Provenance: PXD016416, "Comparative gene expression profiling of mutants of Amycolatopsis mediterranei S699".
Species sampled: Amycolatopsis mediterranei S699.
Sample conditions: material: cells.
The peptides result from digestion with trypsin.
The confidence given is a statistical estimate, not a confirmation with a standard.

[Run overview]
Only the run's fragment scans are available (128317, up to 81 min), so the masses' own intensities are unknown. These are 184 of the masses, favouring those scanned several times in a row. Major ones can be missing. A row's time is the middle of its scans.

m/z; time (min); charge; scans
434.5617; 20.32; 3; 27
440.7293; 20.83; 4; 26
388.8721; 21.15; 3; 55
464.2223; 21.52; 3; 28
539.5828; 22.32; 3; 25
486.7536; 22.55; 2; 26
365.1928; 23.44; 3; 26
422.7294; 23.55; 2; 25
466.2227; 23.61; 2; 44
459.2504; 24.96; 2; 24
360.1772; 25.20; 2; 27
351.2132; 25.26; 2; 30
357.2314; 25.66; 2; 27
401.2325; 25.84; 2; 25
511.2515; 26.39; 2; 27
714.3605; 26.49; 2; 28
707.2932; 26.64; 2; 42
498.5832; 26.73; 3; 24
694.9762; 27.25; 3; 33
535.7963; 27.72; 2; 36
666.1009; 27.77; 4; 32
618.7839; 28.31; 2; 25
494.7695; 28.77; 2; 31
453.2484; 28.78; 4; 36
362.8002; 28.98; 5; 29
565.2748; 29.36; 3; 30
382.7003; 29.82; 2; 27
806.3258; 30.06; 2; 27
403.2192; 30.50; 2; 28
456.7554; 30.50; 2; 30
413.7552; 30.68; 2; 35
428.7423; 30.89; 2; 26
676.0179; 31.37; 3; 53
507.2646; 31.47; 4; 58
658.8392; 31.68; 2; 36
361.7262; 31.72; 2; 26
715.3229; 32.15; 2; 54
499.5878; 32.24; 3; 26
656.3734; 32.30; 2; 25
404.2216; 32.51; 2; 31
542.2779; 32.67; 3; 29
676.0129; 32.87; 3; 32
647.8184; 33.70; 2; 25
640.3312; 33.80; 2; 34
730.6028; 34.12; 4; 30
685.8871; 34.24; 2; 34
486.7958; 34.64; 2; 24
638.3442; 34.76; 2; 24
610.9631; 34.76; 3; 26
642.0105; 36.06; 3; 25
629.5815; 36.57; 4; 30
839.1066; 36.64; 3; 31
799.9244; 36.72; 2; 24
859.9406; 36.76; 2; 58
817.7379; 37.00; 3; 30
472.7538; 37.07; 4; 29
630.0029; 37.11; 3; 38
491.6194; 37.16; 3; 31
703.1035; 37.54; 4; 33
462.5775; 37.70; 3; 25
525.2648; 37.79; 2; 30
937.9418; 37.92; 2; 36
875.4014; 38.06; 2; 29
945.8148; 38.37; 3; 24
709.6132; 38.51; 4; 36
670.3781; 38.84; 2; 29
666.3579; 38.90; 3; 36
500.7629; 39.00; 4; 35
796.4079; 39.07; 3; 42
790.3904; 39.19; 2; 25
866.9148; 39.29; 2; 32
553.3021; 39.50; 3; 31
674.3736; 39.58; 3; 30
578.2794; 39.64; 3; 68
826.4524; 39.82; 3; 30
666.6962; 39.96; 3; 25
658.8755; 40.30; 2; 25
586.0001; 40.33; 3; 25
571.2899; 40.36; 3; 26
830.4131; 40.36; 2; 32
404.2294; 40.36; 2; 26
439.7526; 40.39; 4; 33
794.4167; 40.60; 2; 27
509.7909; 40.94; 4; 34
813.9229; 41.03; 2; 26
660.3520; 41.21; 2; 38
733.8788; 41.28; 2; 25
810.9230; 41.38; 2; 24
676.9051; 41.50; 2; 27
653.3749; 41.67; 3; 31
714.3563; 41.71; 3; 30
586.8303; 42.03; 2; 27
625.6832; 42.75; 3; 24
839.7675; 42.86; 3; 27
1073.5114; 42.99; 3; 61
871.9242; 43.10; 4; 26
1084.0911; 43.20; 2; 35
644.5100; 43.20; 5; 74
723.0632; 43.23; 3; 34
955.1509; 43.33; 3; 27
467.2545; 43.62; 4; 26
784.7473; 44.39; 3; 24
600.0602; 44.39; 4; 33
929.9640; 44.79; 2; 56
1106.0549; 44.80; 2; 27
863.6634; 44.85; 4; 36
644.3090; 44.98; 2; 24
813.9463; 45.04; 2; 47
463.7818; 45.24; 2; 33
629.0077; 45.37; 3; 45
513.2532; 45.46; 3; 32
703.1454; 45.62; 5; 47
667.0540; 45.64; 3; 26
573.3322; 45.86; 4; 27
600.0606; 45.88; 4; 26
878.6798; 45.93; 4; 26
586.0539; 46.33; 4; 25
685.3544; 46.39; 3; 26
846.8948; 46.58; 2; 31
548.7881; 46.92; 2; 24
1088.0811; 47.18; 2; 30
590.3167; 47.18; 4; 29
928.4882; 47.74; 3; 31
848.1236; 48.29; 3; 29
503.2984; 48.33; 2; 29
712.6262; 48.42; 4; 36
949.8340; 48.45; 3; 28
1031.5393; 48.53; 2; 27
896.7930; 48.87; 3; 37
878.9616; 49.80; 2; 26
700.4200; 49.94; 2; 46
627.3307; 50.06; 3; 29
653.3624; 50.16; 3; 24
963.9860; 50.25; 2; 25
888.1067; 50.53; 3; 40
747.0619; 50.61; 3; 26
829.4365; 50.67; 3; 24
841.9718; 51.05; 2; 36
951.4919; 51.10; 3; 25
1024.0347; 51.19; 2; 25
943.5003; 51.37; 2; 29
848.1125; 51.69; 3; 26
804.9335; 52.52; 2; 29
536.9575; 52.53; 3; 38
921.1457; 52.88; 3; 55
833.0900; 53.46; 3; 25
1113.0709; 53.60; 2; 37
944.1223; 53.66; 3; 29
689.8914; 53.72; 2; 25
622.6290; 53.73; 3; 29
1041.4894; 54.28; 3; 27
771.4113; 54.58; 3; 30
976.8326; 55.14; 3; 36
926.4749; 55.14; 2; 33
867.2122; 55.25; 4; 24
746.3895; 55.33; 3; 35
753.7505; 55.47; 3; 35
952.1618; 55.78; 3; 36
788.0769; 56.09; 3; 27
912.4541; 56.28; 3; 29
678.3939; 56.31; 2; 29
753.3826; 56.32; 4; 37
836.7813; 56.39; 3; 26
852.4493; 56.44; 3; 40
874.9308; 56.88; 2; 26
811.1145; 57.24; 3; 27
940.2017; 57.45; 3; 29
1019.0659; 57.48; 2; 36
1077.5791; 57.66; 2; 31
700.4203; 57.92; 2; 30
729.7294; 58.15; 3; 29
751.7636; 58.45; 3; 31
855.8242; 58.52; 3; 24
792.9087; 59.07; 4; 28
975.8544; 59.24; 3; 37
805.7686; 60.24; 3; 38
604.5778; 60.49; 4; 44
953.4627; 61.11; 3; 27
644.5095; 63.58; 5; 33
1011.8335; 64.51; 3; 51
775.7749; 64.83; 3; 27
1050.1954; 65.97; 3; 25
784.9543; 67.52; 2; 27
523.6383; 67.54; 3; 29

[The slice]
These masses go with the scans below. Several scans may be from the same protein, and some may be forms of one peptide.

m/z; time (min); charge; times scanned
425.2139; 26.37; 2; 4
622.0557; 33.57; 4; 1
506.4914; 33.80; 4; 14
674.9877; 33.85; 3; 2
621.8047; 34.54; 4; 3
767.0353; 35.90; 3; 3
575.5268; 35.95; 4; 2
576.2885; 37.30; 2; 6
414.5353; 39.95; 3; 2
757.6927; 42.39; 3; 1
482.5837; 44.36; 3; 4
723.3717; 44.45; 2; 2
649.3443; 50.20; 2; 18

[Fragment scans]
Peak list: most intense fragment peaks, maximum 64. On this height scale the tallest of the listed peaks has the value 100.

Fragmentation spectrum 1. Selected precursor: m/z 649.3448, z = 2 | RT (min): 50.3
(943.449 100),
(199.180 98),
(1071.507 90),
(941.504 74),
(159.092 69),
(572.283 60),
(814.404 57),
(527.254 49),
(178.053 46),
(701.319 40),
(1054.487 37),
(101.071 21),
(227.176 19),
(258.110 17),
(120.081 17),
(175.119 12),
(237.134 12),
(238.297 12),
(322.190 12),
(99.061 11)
Ranking:
  IIQELESYFR (almost certain, 99%)
Source protein: Pyruvate dehydrogenase E1 component (aceE, A0A9R0NTZ8)
Assignments:
- imm(Q), 101.071
- imm(F), 120.081
- y1, 175.119
- a2, 199.180
- b2, 227.176
- internal-QE, 258.110
- y2, 322.190
- y8-H2O++, 527.254
- y4, 572.283
- y5, 701.319
- y6, 814.404
- y7, 943.449
- y8-NH3, 1054.487
- y8, 1071.507

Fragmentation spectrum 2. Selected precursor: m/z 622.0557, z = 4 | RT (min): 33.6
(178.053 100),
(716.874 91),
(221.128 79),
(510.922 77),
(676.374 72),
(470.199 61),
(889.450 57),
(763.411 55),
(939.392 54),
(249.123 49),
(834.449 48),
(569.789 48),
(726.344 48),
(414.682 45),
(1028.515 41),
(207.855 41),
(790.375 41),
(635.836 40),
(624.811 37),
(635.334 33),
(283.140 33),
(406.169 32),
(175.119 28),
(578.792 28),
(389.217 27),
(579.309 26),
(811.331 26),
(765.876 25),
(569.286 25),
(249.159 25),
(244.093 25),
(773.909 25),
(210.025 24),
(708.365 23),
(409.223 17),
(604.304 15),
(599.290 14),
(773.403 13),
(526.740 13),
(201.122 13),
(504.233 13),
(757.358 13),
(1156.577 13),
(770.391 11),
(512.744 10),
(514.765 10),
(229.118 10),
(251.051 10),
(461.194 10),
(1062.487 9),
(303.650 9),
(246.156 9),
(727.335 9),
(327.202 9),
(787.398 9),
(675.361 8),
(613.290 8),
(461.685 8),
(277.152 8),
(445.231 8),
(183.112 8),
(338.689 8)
Ranking:
  GKDHSGGGDQIYIQGHASPGIYAR isolated at M+1 (almost certain, 99%)
Source protein: Pyruvate dehydrogenase E1 component (aceE, A0A9R0NTZ8)
Assignments:
- y1, 175.119
- internal-DQ, 244.093
- y2, 246.156
- internal-IY-CO, 249.159
- internal-IY, 277.152
- b3-H2O, 283.140
- y6++, 338.689
- b9++, 406.169
- y3, 409.223
- b10-H2O++, 461.194
- b10-NH3++, 461.685
- b10++, 470.199
- y10++, 514.765
- b11++, 526.740
- y11-H2O++, 569.789
- y11++, 578.792
- y12++, 635.334
- y12++ iso1, 635.836
- y6, 676.374
- y13-NH3++, 708.365
- y13++, 716.874
- b15++, 757.358
- y7, 763.411
- y14++, 773.403
- y14++ iso1, 773.909
- b9, 811.331
- y8, 834.449
- b10, 939.392
- y10, 1028.515
- y11, 1156.577

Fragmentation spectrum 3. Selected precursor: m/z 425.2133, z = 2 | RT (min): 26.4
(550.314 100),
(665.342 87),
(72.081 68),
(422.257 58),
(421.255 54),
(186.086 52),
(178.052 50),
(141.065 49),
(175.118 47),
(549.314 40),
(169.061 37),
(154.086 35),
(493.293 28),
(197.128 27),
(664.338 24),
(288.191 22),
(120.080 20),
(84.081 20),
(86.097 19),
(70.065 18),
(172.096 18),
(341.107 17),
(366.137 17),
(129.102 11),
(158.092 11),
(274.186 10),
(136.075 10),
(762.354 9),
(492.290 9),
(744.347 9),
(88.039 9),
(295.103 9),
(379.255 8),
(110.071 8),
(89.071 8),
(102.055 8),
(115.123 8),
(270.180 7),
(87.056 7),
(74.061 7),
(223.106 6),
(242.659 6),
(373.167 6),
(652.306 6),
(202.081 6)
Ranking:
  ANDGAFVR (almost certain, 99%)
Source protein: Pyruvate dehydrogenase E1 component (aceE, A0A9R0NTZ8)
Assignments:
- imm(V), 72.081
- imm(N), 87.056
- imm(D), 88.039
- imm(F), 120.080
- a2, 158.092
- b2-NH3, 169.061
- y1, 175.118
- b2, 186.086
- y2, 274.186
- b4-NH3, 341.107
- y3, 421.255
- y4, 492.290
- y5, 549.314
- y6, 664.338

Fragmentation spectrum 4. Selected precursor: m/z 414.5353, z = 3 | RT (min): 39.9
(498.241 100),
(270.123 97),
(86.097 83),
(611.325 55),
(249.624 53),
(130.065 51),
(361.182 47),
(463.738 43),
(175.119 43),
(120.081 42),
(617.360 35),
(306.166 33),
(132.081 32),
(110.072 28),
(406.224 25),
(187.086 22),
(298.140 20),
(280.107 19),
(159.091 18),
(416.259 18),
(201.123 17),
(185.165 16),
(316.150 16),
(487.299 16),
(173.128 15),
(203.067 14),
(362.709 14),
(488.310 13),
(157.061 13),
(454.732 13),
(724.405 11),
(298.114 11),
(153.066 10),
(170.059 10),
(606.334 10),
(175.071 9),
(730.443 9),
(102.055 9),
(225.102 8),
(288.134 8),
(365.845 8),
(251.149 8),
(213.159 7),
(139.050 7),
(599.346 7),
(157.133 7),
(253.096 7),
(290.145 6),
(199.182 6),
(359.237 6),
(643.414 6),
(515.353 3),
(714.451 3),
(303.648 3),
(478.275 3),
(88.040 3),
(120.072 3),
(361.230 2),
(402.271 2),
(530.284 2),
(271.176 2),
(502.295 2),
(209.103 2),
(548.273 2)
Ranking:
  EWDSLLHADR (almost certain, 99%)
Source protein: Pyruvate dehydrogenase E1 component (aceE, A0A9R0NTZ8)
Assignments:
- imm(L/I), 86.097
- imm(D), 88.040
- a1, 102.055
- imm(H), 110.072
- imm(W), 159.091
- internal-SL-CO, 173.128
- internal-DS-CO, 175.071
- y1, 175.119
- internal-SL, 201.123
- internal-DS, 203.067
- internal-HA, 209.103
- y4++, 249.624
- internal-LH, 251.149
- a2, 288.134
- y2, 290.145
- internal-DSL-H2O, 298.140
- y5++, 306.166
- internal-DSL, 316.150
- y3, 361.182
- y6++, 362.709
- y7++, 406.224
- y8-H2O++, 454.732
- y8++, 463.738
- y4, 498.241
- y5, 611.325
- y6, 724.405

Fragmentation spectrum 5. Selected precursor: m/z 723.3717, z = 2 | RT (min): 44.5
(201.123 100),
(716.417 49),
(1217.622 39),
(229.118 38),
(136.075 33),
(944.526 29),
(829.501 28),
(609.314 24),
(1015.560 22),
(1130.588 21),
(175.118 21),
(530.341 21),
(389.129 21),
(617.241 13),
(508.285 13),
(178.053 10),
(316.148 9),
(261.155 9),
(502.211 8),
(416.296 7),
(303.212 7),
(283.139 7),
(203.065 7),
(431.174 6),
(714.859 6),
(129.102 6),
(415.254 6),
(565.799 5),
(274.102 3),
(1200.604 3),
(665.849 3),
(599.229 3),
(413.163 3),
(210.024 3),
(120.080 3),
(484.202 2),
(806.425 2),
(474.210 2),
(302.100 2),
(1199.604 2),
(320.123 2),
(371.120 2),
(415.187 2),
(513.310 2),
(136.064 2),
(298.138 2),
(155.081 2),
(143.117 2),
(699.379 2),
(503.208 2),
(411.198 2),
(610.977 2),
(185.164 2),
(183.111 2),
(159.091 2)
Ranking:
  DLSDADIWNLKR (almost certain, 99%)
Source protein: Pyruvate dehydrogenase E1 component (aceE, A0A9R0NTZ8)
Assignments:
- imm(W), 159.091
- y1, 175.118
- a2, 201.123
- internal-SD, 203.065
- b2, 229.118
- internal-SDA, 274.102
- b3-H2O, 298.138
- y2, 303.212
- b3, 316.148
- internal-SDAD, 389.129
- b4-H2O, 413.163
- y6++, 415.254
- y3, 416.296
- b4, 431.174
- b5-H2O, 484.202
- b5, 502.211
- y8++, 508.285
- y4-NH3, 513.310
- y4, 530.341
- y9++, 565.799
- b6-H2O, 599.229
- y10++, 609.314
- b6, 617.241
- parent-NH3++, 714.859
- y5, 716.417
- y6, 829.501
- y7, 944.526
- y8, 1015.560
- y9, 1130.588
- y10-H2O, 1199.604
- y10-NH3, 1200.604
- y10, 1217.622

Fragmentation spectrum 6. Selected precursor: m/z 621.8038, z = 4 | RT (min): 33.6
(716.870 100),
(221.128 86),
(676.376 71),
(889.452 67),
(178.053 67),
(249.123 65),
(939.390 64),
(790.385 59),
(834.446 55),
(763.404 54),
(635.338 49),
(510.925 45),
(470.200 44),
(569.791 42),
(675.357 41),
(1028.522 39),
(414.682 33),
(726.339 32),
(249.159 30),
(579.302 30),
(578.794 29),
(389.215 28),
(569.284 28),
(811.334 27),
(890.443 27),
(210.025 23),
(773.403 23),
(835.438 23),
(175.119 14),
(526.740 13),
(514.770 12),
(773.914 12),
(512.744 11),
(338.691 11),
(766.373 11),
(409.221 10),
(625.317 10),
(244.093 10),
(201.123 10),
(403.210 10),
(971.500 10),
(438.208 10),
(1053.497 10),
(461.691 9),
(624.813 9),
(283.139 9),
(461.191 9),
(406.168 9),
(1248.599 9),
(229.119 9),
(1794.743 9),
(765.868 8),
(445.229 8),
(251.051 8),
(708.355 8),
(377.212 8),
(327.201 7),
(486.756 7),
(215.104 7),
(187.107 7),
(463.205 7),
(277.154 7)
Ranking:
  GKDHSGGGDQIYIQGHASPGIYAR (almost certain, 99%)
Source protein: Pyruvate dehydrogenase E1 component (aceE, A0A9R0NTZ8)
Assignments:
- y1, 175.119
- internal-DQ, 244.093
- internal-IY-CO, 249.159
- internal-IY, 277.154
- b3-H2O, 283.139
- y6++, 338.691
- b9++, 406.168
- y3, 409.221
- b4, 438.208
- b10-H2O++, 461.191
- b10-NH3++, 461.691
- b10++, 470.200
- y10++, 514.770
- b11++, 526.740
- y11-H2O++, 569.791
- y11++, 578.794
- y12++, 635.338
- y6, 676.376
- y13-NH3++, 708.355
- y13++, 716.870
- y7, 763.404
- y14++, 773.403
- b9, 811.334
- y8, 834.446
- b10, 939.390
- y9, 971.500
- y10, 1028.522

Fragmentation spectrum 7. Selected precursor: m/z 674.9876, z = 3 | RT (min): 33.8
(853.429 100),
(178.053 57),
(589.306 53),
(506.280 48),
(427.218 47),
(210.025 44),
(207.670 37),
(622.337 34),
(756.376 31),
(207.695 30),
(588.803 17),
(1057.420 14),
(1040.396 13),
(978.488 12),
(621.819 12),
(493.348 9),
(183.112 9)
Ranking:
  QEFSHAGEGGGLPSYPHPR (about even, 60%)
Source protein: Pyruvate dehydrogenase E1 component (aceE, A0A9R0NTZ8), if the peptide is right
Assignments:
- y7++, 427.218
- y4, 506.280
- y6, 756.376
- y7, 853.429
- b11-NH3, 1040.396
- b11, 1057.420

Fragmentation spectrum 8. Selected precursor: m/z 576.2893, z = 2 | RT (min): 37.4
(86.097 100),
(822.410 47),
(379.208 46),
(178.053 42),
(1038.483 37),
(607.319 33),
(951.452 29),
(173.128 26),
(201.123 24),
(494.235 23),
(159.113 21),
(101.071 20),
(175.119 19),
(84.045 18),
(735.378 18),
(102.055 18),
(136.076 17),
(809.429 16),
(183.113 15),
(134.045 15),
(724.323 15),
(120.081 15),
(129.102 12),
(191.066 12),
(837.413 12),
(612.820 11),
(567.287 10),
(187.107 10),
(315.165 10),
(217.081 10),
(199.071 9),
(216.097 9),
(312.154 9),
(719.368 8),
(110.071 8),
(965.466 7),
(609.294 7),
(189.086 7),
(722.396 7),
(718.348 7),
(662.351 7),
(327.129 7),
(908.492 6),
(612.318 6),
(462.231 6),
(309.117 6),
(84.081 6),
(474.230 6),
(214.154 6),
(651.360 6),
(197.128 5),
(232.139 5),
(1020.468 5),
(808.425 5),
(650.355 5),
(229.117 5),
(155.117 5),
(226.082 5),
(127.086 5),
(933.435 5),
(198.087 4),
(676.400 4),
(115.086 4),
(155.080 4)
Ranking:
  LSESQLDGFR (almost certain, 99%)
Source protein: Pyruvate dehydrogenase E1 component (aceE, A0A9R0NTZ8)
Assignments:
- imm(E-H2O), 84.045
- imm(L/I), 86.097
- imm(Q), 101.071
- imm(E), 102.055
- imm(F), 120.081
- a2, 173.128
- y1, 175.119
- b2-H2O, 183.113
- internal-SE-CO, 189.086
- internal-SQ-H2O, 198.087
- internal-SE-H2O, 199.071
- b2, 201.123
- internal-SQ, 216.097
- internal-SE, 217.081
- internal-LD, 229.117
- b3-H2O, 312.154
- y3, 379.208
- y4, 494.235
- parent-H2O++, 567.287
- y5, 607.319
- y6-NH3, 718.348
- y6, 735.378
- y7, 822.410
- y8-H2O, 933.435
- y8, 951.452
- y9-H2O, 1020.468
- y9, 1038.483

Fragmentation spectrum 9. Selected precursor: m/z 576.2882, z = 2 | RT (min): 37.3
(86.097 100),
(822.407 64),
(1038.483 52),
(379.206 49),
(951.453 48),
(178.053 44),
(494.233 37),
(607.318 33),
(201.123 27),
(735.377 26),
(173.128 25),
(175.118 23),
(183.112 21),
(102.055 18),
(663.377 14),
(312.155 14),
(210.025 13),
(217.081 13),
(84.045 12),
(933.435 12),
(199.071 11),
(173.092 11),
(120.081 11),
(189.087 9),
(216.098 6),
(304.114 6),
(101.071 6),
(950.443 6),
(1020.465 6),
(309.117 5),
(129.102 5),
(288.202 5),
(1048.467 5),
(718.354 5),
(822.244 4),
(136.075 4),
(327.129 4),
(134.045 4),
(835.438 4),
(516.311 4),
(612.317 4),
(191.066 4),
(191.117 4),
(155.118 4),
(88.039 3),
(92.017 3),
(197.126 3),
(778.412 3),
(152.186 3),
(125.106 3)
Same precursor as scan 8 and at about the same time. Recurring here: scan 8's y1, y3, y4, y5, y6, y7, y8 and y9.
Ranking:
  LSESQLDGFR (almost certain, 99%)
Source protein: Pyruvate dehydrogenase E1 component (aceE, A0A9R0NTZ8)
Assignments:
- imm(E-H2O), 84.045
- imm(L/I), 86.097
- imm(D), 88.039
- imm(Q), 101.071
- imm(E), 102.055
- imm(F), 120.081
- a2, 173.128
- y1, 175.118
- b2-H2O, 183.112
- internal-SE-CO, 189.087
- internal-SE-H2O, 199.071
- b2, 201.123
- internal-SQ, 216.098
- internal-SE, 217.081
- internal-SES, 304.114
- b3-H2O, 312.155
- y3, 379.206
- y4, 494.233
- y5, 607.318
- y6-NH3, 718.354
- y6, 735.377
- y7, 822.407
- y8-H2O, 933.435
- y8, 951.453
- y9-H2O, 1020.465
- y9, 1038.483

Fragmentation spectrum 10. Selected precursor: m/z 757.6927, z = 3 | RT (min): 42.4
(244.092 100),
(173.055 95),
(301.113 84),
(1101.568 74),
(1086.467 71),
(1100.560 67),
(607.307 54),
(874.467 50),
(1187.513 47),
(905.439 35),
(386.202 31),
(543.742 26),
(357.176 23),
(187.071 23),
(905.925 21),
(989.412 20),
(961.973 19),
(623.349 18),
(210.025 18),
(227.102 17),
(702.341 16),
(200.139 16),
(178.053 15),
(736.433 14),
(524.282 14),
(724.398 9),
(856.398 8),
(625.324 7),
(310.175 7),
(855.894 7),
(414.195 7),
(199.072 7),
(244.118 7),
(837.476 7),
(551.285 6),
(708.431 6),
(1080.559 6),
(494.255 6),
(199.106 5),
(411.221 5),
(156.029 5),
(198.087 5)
Ranking:
  DGALVNLM[Carbamidomethyl]NVTPDGDYQTYK (less likely, 20%)
  [Carbamidomethyl]-DGALVNLMNVTPDGDYQTYK (less likely, 5%)
The doubt is over which residue is modified.
Source protein: Pyruvate dehydrogenase E1 component (aceE, A0A9R0NTZ8), if the peptide is right
Assignments, taking the likeliest candidate:
- b2, 173.055
- b3, 244.092
- y2, 310.175
- b4, 357.176
- y3, 411.221
- y9++, 543.742
- y5, 702.341
- y8, 989.412
- y9, 1086.467
- y10, 1187.513

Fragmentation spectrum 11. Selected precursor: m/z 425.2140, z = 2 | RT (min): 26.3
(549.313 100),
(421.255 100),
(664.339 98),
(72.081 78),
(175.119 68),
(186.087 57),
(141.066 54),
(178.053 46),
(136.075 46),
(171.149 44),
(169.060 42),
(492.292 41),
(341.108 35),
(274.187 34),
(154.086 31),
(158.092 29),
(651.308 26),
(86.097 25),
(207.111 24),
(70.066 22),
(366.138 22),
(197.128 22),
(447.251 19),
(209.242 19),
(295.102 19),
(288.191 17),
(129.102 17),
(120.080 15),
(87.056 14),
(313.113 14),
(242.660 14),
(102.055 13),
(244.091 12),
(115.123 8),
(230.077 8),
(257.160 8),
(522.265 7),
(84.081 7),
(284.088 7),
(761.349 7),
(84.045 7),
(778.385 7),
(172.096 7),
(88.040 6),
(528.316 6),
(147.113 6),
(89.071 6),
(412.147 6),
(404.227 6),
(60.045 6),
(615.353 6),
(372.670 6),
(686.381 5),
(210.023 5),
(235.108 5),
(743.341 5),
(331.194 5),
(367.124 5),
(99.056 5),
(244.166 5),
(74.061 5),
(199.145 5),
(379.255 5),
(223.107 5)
The same precursor as scan 3 and at about the same time. Shared peaks include scan 3's b2, y1, y2, y3, y4, y5 and y6.
Ranking:
  ANDGAFVR (almost certain, 99%)
Source protein: Pyruvate dehydrogenase E1 component (aceE, A0A9R0NTZ8)
Assignments:
- imm(V), 72.081
- imm(N), 87.056
- imm(D), 88.040
- imm(F), 120.080
- a2, 158.092
- b2-NH3, 169.060
- y1, 175.119
- b2, 186.087
- internal-ND, 230.077
- internal-DGA, 244.091
- y2-NH3, 257.160
- y2, 274.187
- b3-NH3, 284.088
- b4-NH3, 341.108
- y3-NH3, 404.227
- b5-NH3, 412.147
- y3, 421.255
- y4, 492.292
- y5, 549.313
- y6, 664.339
- y7-NH3, 761.349
- y7, 778.385

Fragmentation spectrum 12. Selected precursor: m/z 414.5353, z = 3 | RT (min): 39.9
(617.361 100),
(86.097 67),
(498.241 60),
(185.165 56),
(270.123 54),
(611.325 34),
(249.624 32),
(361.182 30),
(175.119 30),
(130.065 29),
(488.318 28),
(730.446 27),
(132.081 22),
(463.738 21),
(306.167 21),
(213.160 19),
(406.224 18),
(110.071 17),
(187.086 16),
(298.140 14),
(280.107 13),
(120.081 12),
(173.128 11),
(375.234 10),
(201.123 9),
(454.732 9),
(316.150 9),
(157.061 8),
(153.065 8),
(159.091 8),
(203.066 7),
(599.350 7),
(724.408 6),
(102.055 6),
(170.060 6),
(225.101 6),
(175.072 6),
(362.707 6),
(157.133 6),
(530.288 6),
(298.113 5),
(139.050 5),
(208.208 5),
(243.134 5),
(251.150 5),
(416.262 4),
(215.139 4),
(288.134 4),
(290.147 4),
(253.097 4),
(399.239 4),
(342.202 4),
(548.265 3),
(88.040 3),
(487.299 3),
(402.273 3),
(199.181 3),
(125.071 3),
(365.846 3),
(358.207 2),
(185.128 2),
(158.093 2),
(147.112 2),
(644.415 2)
Same precursor as scan 4 and at about the same time. Recurring here: that scan's y4, y4++, y5, y5++, y6, y6++, y7++ and y8++.
Ranking:
  EWDSLLHADR (almost certain, 99%)
Source protein: Pyruvate dehydrogenase E1 component (aceE, A0A9R0NTZ8)
Assignments:
- imm(L/I), 86.097
- imm(D), 88.040
- a1, 102.055
- imm(H), 110.071
- y1-NH3, 158.093
- imm(W), 159.091
- internal-SL-CO, 173.128
- internal-DS-CO, 175.072
- y1, 175.119
- internal-SL, 201.123
- internal-DS, 203.066
- y4++, 249.624
- internal-LH, 251.150
- a2, 288.134
- y2, 290.147
- internal-DSL-H2O, 298.140
- y5++, 306.167
- internal-DSL, 316.150
- y3, 361.182
- y6++, 362.707
- y7++, 406.224
- y8-H2O++, 454.732
- y8++, 463.738
- y4, 498.241
- y9-NH3++, 548.265
- y5, 611.325
- y6, 724.408
Probable co-eluting peptide: VLELSLR/2 at m/z 415.26, with b2 213.160, b3 342.202, y3 375.234, y4 488.318, y5 617.361, y6 730.446

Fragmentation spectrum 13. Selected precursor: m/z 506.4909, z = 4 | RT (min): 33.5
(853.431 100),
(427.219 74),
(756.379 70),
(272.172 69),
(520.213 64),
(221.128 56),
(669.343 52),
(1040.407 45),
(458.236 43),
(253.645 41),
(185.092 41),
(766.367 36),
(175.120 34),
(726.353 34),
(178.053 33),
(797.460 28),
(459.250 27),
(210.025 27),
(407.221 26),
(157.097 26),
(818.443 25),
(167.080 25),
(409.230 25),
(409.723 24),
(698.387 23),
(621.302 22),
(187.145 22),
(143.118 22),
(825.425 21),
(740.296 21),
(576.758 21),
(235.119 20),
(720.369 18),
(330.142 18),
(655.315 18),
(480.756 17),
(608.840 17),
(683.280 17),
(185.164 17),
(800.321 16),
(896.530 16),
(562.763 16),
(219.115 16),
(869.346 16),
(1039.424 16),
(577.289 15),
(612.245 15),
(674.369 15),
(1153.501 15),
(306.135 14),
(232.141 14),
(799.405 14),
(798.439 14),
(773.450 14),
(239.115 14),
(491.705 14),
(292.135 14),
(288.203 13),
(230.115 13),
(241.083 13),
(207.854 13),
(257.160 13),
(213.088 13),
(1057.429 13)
Ranking:
  QEFSHAGEGGGLPSYPHPR (almost certain, 99%)
Source protein: Pyruvate dehydrogenase E1 component (aceE, A0A9R0NTZ8)
Assignments:
- internal-PS-CO, 157.097
- internal-PS-H2O, 167.080
- y1, 175.120
- internal-PS, 185.092
- a2, 230.115
- internal-PH, 235.119
- b2-NH3, 241.083
- y4++, 253.645
- y2, 272.172
- b5-H2O++, 306.135
- y3, 409.230
- y7++, 427.219
- b10-H2O++, 491.705
- b11-H2O++, 520.213
- b12-H2O++, 576.758
- b5-NH3, 612.245
- y5, 669.343
- b6-NH3, 683.280
- b7-NH3, 740.296
- y6, 756.379
- y15++, 766.367
- y7, 853.431
- b8-NH3, 869.346
- b11-H2O, 1039.424
- b11-NH3, 1040.407
- b11, 1057.429
- b12-NH3, 1153.501

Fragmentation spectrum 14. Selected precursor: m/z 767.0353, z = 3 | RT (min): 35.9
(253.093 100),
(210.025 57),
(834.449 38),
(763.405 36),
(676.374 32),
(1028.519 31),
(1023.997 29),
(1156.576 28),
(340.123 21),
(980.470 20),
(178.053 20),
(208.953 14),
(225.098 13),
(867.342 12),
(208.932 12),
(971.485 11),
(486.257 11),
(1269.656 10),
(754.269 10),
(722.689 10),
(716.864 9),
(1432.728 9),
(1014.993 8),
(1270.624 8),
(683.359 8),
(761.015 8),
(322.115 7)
Against scan 6, this peptide measures about 185.10 Da lighter. Recurring here: that scan's y6, y7, y8, y10 and y13++.
Ranking:
  DHSGGGDQIYIQGHASPGIYAR (almost certain, 99%)
Source protein: Pyruvate dehydrogenase E1 component (aceE, A0A9R0NTZ8)
Assignments:
- a2, 225.098
- b2, 253.093
- b3-H2O, 322.115
- b3, 340.123
- y9++, 486.257
- y6, 676.374
- y13++, 716.864
- b8, 754.269
- parent-H2O+++, 761.015
- y7, 763.405
- y8, 834.449
- b9, 867.342
- y19-H2O++, 971.485
- y19++, 980.470
- y20-H2O++, 1014.993
- y20++, 1023.997
- y10, 1028.519
- y11, 1156.576
- y12, 1269.656
- y13, 1432.728

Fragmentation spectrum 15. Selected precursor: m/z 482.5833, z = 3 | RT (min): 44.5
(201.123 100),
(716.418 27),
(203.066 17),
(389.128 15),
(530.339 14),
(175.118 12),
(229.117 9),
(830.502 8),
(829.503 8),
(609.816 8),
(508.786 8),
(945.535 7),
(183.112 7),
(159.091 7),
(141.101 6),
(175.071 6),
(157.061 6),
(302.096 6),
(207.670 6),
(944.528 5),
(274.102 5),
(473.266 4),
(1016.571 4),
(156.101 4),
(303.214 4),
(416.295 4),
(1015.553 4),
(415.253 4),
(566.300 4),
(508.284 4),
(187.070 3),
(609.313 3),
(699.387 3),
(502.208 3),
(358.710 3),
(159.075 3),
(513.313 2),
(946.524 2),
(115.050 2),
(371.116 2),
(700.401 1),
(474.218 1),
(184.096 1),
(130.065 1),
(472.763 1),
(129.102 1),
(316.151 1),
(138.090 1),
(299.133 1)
Same neutral mass as scan 5, at another charge and at about the same time. Shared peaks include scan 5's y4, y5, y6, y6++, y7, y8, y8++ and y10++.
Ranking:
  DLSDADIWNLKR (almost certain, 99%)
Source protein: Pyruvate dehydrogenase E1 component (aceE, A0A9R0NTZ8)
Assignments:
- internal-DA-CO, 159.075
- imm(W), 159.091
- internal-SD-CO, 175.071
- y1, 175.118
- internal-DA, 187.070
- a2, 201.123
- internal-SD, 203.066
- b2, 229.117
- internal-SDA, 274.102
- internal-DAD, 302.096
- y2, 303.214
- b3, 316.151
- y5++, 358.710
- internal-SDAD, 389.128
- y6++, 415.253
- y3, 416.295
- y7++, 472.763
- a5, 474.218
- b5, 502.208
- y8++, 508.284
- y4-NH3, 513.313
- y4, 530.339
- y10++, 609.313
- y5-NH3, 699.387
- y5, 716.418
- y6, 829.503
- y6 iso1, 830.502
- y7, 944.528
- y8, 1015.553

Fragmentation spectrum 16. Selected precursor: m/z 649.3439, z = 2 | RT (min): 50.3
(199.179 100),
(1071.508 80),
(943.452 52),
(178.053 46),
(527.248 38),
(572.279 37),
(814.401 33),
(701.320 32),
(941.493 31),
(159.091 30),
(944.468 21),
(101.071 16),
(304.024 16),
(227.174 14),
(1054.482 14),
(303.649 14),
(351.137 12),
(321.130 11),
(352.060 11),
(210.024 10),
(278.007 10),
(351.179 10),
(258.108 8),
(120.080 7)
The same precursor as scan 1 and at about the same time. Recurring here: scan 1's b2, y4, y5, y6, y7 and y8.
Ranking:
  IIQELESYFR (almost certain, 99%)
Source protein: Pyruvate dehydrogenase E1 component (aceE, A0A9R0NTZ8)
Assignments:
- imm(Q), 101.071
- imm(F), 120.080
- a2, 199.179
- b2, 227.174
- internal-QE, 258.108
- y8-H2O++, 527.248
- y4, 572.279
- y5, 701.320
- y6, 814.401
- y7, 943.452
- y8-NH3, 1054.482
- y8, 1071.508

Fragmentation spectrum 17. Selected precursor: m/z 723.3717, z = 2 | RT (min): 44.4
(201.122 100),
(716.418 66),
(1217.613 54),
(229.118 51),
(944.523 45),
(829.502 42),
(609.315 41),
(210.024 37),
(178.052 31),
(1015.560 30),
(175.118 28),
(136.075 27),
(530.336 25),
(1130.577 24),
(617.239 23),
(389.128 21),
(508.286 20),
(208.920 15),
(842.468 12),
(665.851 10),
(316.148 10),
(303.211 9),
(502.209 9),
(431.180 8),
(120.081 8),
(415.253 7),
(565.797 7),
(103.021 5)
The same precursor as scan 5 and at about the same time. The peaks in common include scan 5's y6++, y7, y8, y8++, y9, y9++, y10 and y10++.
Ranking:
  DLSDADIWNLKR (almost certain, 99%)
Source protein: Pyruvate dehydrogenase E1 component (aceE, A0A9R0NTZ8)
Assignments:
- y1, 175.118
- a2, 201.122
- b2, 229.118
- y2, 303.211
- b3, 316.148
- internal-SDAD, 389.128
- y6++, 415.253
- b4, 431.180
- b5, 502.209
- y8++, 508.286
- y4, 530.336
- y9++, 565.797
- y10++, 609.315
- b6, 617.239
- y11++, 665.851
- y5, 716.418
- y6, 829.502
- y7, 944.523
- y8, 1015.560
- y9, 1130.577
- y10, 1217.613

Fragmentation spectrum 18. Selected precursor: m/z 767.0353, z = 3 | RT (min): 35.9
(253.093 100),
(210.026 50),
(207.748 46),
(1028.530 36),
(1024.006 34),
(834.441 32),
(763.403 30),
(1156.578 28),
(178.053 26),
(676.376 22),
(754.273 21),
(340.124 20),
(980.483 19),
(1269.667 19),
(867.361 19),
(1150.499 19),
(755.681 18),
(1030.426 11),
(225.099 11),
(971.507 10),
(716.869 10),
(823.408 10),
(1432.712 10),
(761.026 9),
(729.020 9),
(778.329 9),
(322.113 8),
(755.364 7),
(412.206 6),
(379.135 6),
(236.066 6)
Same precursor as scan 14 and at about the same time. The peaks in common include that scan's y8, y10, y11, y12, y13, y13++, y19++ and y20++.
Ranking:
  DHSGGGDQIYIQGHASPGIYAR (almost certain, 99%)
Source protein: Pyruvate dehydrogenase E1 component (aceE, A0A9R0NTZ8)
Assignments:
- a2, 225.099
- b2, 253.093
- b3-H2O, 322.113
- b3, 340.124
- b4-H2O, 379.135
- y6, 676.376
- y13++, 716.869
- b8, 754.273
- parent-H2O+++, 761.026
- y7, 763.403
- y8, 834.441
- b9, 867.361
- y9, 971.507
- y19++, 980.483
- y20++, 1024.006
- y10, 1028.530
- b10, 1030.426
- y11, 1156.578
- y12, 1269.667
- y13, 1432.712

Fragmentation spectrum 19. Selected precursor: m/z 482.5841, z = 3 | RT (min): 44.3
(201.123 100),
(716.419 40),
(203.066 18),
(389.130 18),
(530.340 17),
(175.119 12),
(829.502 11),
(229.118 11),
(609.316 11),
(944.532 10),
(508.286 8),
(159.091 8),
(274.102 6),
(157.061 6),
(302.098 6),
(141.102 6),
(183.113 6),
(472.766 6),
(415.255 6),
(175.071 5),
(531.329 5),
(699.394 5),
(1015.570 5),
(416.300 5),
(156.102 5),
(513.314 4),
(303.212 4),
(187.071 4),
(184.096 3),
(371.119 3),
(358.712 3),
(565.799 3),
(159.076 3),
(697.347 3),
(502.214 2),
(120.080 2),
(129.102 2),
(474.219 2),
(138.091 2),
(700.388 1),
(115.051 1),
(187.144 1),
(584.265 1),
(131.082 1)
Same neutral mass as scan 5, in a different charge state and at about the same time. Shared peaks include scan 5's y5, y6, y6++, y7, y8, y8++, y9++ and y10++.
Ranking:
  DLSDADIWNLKR (almost certain, 99%)
Source protein: Pyruvate dehydrogenase E1 component (aceE, A0A9R0NTZ8)
Assignments:
- internal-DA-CO, 159.076
- imm(W), 159.091
- internal-SD-CO, 175.071
- y1, 175.119
- internal-DA, 187.071
- a2, 201.123
- internal-SD, 203.066
- b2, 229.118
- internal-SDA, 274.102
- internal-DAD, 302.098
- y2, 303.212
- y5++, 358.712
- internal-SDAD, 389.130
- y6++, 415.255
- y3, 416.300
- y7++, 472.766
- a5, 474.219
- b5, 502.214
- y8++, 508.286
- y4-NH3, 513.314
- y4, 530.340
- y9++, 565.799
- y10++, 609.316
- y5-NH3, 699.394
- y5, 716.419
- y6, 829.502
- y7, 944.532
- y8, 1015.570

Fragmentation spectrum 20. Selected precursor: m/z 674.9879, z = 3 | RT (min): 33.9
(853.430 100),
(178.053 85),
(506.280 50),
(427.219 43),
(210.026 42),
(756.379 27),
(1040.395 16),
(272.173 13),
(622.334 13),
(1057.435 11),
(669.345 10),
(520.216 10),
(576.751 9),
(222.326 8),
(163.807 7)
Same neutral mass as scan 13, in a different charge state and at about the same time. Shared peaks include scan 13's b11, y2, y5, y6, y7 and y7++.
Ranking:
  QEFSHAGEGGGLPSYPHPR (highly likely, 90%)
Source protein: Pyruvate dehydrogenase E1 component (aceE, A0A9R0NTZ8)
Assignments:
- y2, 272.173
- y7++, 427.219
- y4, 506.280
- b11-H2O++, 520.216
- b12-H2O++, 576.751
- y5, 669.345
- y6, 756.379
- y7, 853.430
- b11-NH3, 1040.395
- b11, 1057.435

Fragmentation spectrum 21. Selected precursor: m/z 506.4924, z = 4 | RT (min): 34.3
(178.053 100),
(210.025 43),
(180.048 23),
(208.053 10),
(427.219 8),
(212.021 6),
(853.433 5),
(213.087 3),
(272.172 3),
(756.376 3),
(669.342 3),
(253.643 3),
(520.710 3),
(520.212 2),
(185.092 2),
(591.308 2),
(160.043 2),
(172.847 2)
The same neutral mass as scan 20, in a different charge state and at about the same time. Shared peaks include scan 20's y2, y5, y6, y7 and y7++.
Ranking:
  QEFSHAGEGGGLPSYPHPR (highly likely, 90%)
Source protein: Pyruvate dehydrogenase E1 component (aceE, A0A9R0NTZ8)
Assignments:
- y4++, 253.643
- y2, 272.172
- y7++, 427.219
- b11-H2O++, 520.212
- b11-NH3++, 520.710
- y5, 669.342
- y6, 756.376
- y7, 853.433

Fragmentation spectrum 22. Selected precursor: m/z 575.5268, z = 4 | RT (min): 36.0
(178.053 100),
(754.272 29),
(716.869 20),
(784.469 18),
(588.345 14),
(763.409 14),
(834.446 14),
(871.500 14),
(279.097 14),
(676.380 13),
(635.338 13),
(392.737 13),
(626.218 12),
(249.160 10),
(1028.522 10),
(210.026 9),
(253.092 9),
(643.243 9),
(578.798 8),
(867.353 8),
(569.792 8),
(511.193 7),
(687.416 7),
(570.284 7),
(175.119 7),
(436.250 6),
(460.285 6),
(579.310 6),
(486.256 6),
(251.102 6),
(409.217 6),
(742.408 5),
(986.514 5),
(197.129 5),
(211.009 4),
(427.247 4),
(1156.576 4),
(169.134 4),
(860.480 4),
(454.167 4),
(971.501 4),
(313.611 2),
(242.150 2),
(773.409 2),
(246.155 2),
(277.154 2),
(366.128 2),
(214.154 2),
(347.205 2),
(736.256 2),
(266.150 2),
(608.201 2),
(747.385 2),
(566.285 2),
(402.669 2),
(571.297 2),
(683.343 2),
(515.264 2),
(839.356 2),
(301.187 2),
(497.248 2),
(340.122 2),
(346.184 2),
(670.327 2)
The same neutral mass as scan 14, at another charge and at about the same time. Recurring here: that scan's b9, y6, y7, y8, y9++, y10, y11 and y13++.
Ranking:
  DHSGGGDQIYIQGHASPGIYAR (almost certain, 99%)
Source protein: Pyruvate dehydrogenase E1 component (aceE, A0A9R0NTZ8)
Assignments:
- y1, 175.119
- internal-QI-CO, 214.154
- internal-QI, 242.150
- y2, 246.155
- internal-IY-CO, 249.160
- b2, 253.092
- internal-IY, 277.154
- b7++, 313.611
- b3, 340.122
- y3, 409.217
- b5, 454.167
- y9++, 486.256
- b6, 511.193
- y11-H2O++, 569.792
- y11-NH3++, 570.284
- y11++, 578.798
- b7-H2O, 608.201
- b7, 626.218
- y12++, 635.338
- y6, 676.380
- y13++, 716.869
- b8-H2O, 736.256
- b8, 754.272
- y7, 763.409
- y14++, 773.409
- y8, 834.446
- b9, 867.353
- y9, 971.501
- y10, 1028.522
- y11, 1156.576
Probable co-eluting peptide: YDSPVQLTAR/2 at m/z 575.30, with b2 279.097, y3 347.205, b3 366.128, y4 460.285, y5 588.345, y6 687.416, y7 784.469, y8 871.500

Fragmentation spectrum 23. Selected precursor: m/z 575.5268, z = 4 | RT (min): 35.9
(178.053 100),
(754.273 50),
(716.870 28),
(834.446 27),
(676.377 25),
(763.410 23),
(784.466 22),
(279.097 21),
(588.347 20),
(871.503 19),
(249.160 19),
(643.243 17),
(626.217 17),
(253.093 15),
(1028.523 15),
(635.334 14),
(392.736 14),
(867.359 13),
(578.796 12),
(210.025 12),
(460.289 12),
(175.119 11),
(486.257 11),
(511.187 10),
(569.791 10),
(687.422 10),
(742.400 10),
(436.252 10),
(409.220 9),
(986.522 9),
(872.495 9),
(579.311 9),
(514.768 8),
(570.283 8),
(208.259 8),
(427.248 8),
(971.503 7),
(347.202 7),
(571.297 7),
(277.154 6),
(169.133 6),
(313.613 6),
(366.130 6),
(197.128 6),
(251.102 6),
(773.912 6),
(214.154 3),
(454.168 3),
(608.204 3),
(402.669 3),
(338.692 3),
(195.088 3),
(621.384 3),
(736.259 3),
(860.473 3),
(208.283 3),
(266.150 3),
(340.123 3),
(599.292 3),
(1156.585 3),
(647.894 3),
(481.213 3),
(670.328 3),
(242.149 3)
The same precursor as scan 22 and at about the same time. Shared peaks include that scan's y8, y9, y9++, y10, y11, y11++, y12++ and y13++.
Ranking:
  DHSGGGDQIYIQGHASPGIYAR (almost certain, 99%)
Source protein: Pyruvate dehydrogenase E1 component (aceE, A0A9R0NTZ8)
Assignments:
- y1, 175.119
- internal-GH, 195.088
- internal-QI-CO, 214.154
- internal-QI, 242.149
- internal-IY-CO, 249.160
- b2, 253.093
- internal-IY, 277.154
- b7++, 313.613
- y6++, 338.692
- b3, 340.123
- y3, 409.220
- b5, 454.168
- y9++, 486.257
- b6, 511.187
- y10++, 514.768
- y11-H2O++, 569.791
- y11-NH3++, 570.283
- y11++, 578.796
- b7-H2O, 608.204
- b7, 626.217
- y12++, 635.334
- y6, 676.377
- y13++, 716.870
- b8-H2O, 736.259
- b8, 754.273
- y7, 763.410
- y8, 834.446
- b9, 867.359
- y9, 971.503
- y10, 1028.523
- y11, 1156.585
Probable co-eluting peptide: YDSPVQLTAR/2 at m/z 575.30, with b2 279.097, y3 347.202, b3 366.130, y4 460.289, y5 588.347, y7 784.466, y8 871.503, y9 986.522

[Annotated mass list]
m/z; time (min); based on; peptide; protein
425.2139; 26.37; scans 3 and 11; ANDGAFVR; aceE
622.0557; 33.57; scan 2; GKDHSGGGDQIYIQGHASPGIYAR isolated at M+1; aceE
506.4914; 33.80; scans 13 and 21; QEFSHAGEGGGLPSYPHPR; aceE
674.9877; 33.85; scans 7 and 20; QEFSHAGEGGGLPSYPHPR; aceE
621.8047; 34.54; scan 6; GKDHSGGGDQIYIQGHASPGIYAR; aceE
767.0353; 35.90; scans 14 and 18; DHSGGGDQIYIQGHASPGIYAR; aceE
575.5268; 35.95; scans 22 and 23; DHSGGGDQIYIQGHASPGIYAR; aceE
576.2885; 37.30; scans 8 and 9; LSESQLDGFR; aceE
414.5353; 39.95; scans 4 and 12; EWDSLLHADR; aceE
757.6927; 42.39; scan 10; DGALVNLM[Carbamidomethyl]NVTPDGDYQTYK (only a guess); aceE, if the peptide is right
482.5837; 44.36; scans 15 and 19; DLSDADIWNLKR; aceE
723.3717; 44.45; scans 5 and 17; DLSDADIWNLKR; aceE
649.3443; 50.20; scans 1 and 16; IIQELESYFR; aceE

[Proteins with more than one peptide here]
- Scans 1, 2, 3, 4, 5, 6, 8, 9, 11, 12, 13, 14, 15, 16, 17, 18, 19, 20, 21, 22 and 23: 8 peptides of Pyruvate dehydrogenase E1 component (aceE, A0A9R0NTZ8). These scans cover residues 149-172, 179-207, 300-309, 323-332, 353-360 and 376-387 of its 931 residues. Scans 7 and 10 may belong here too.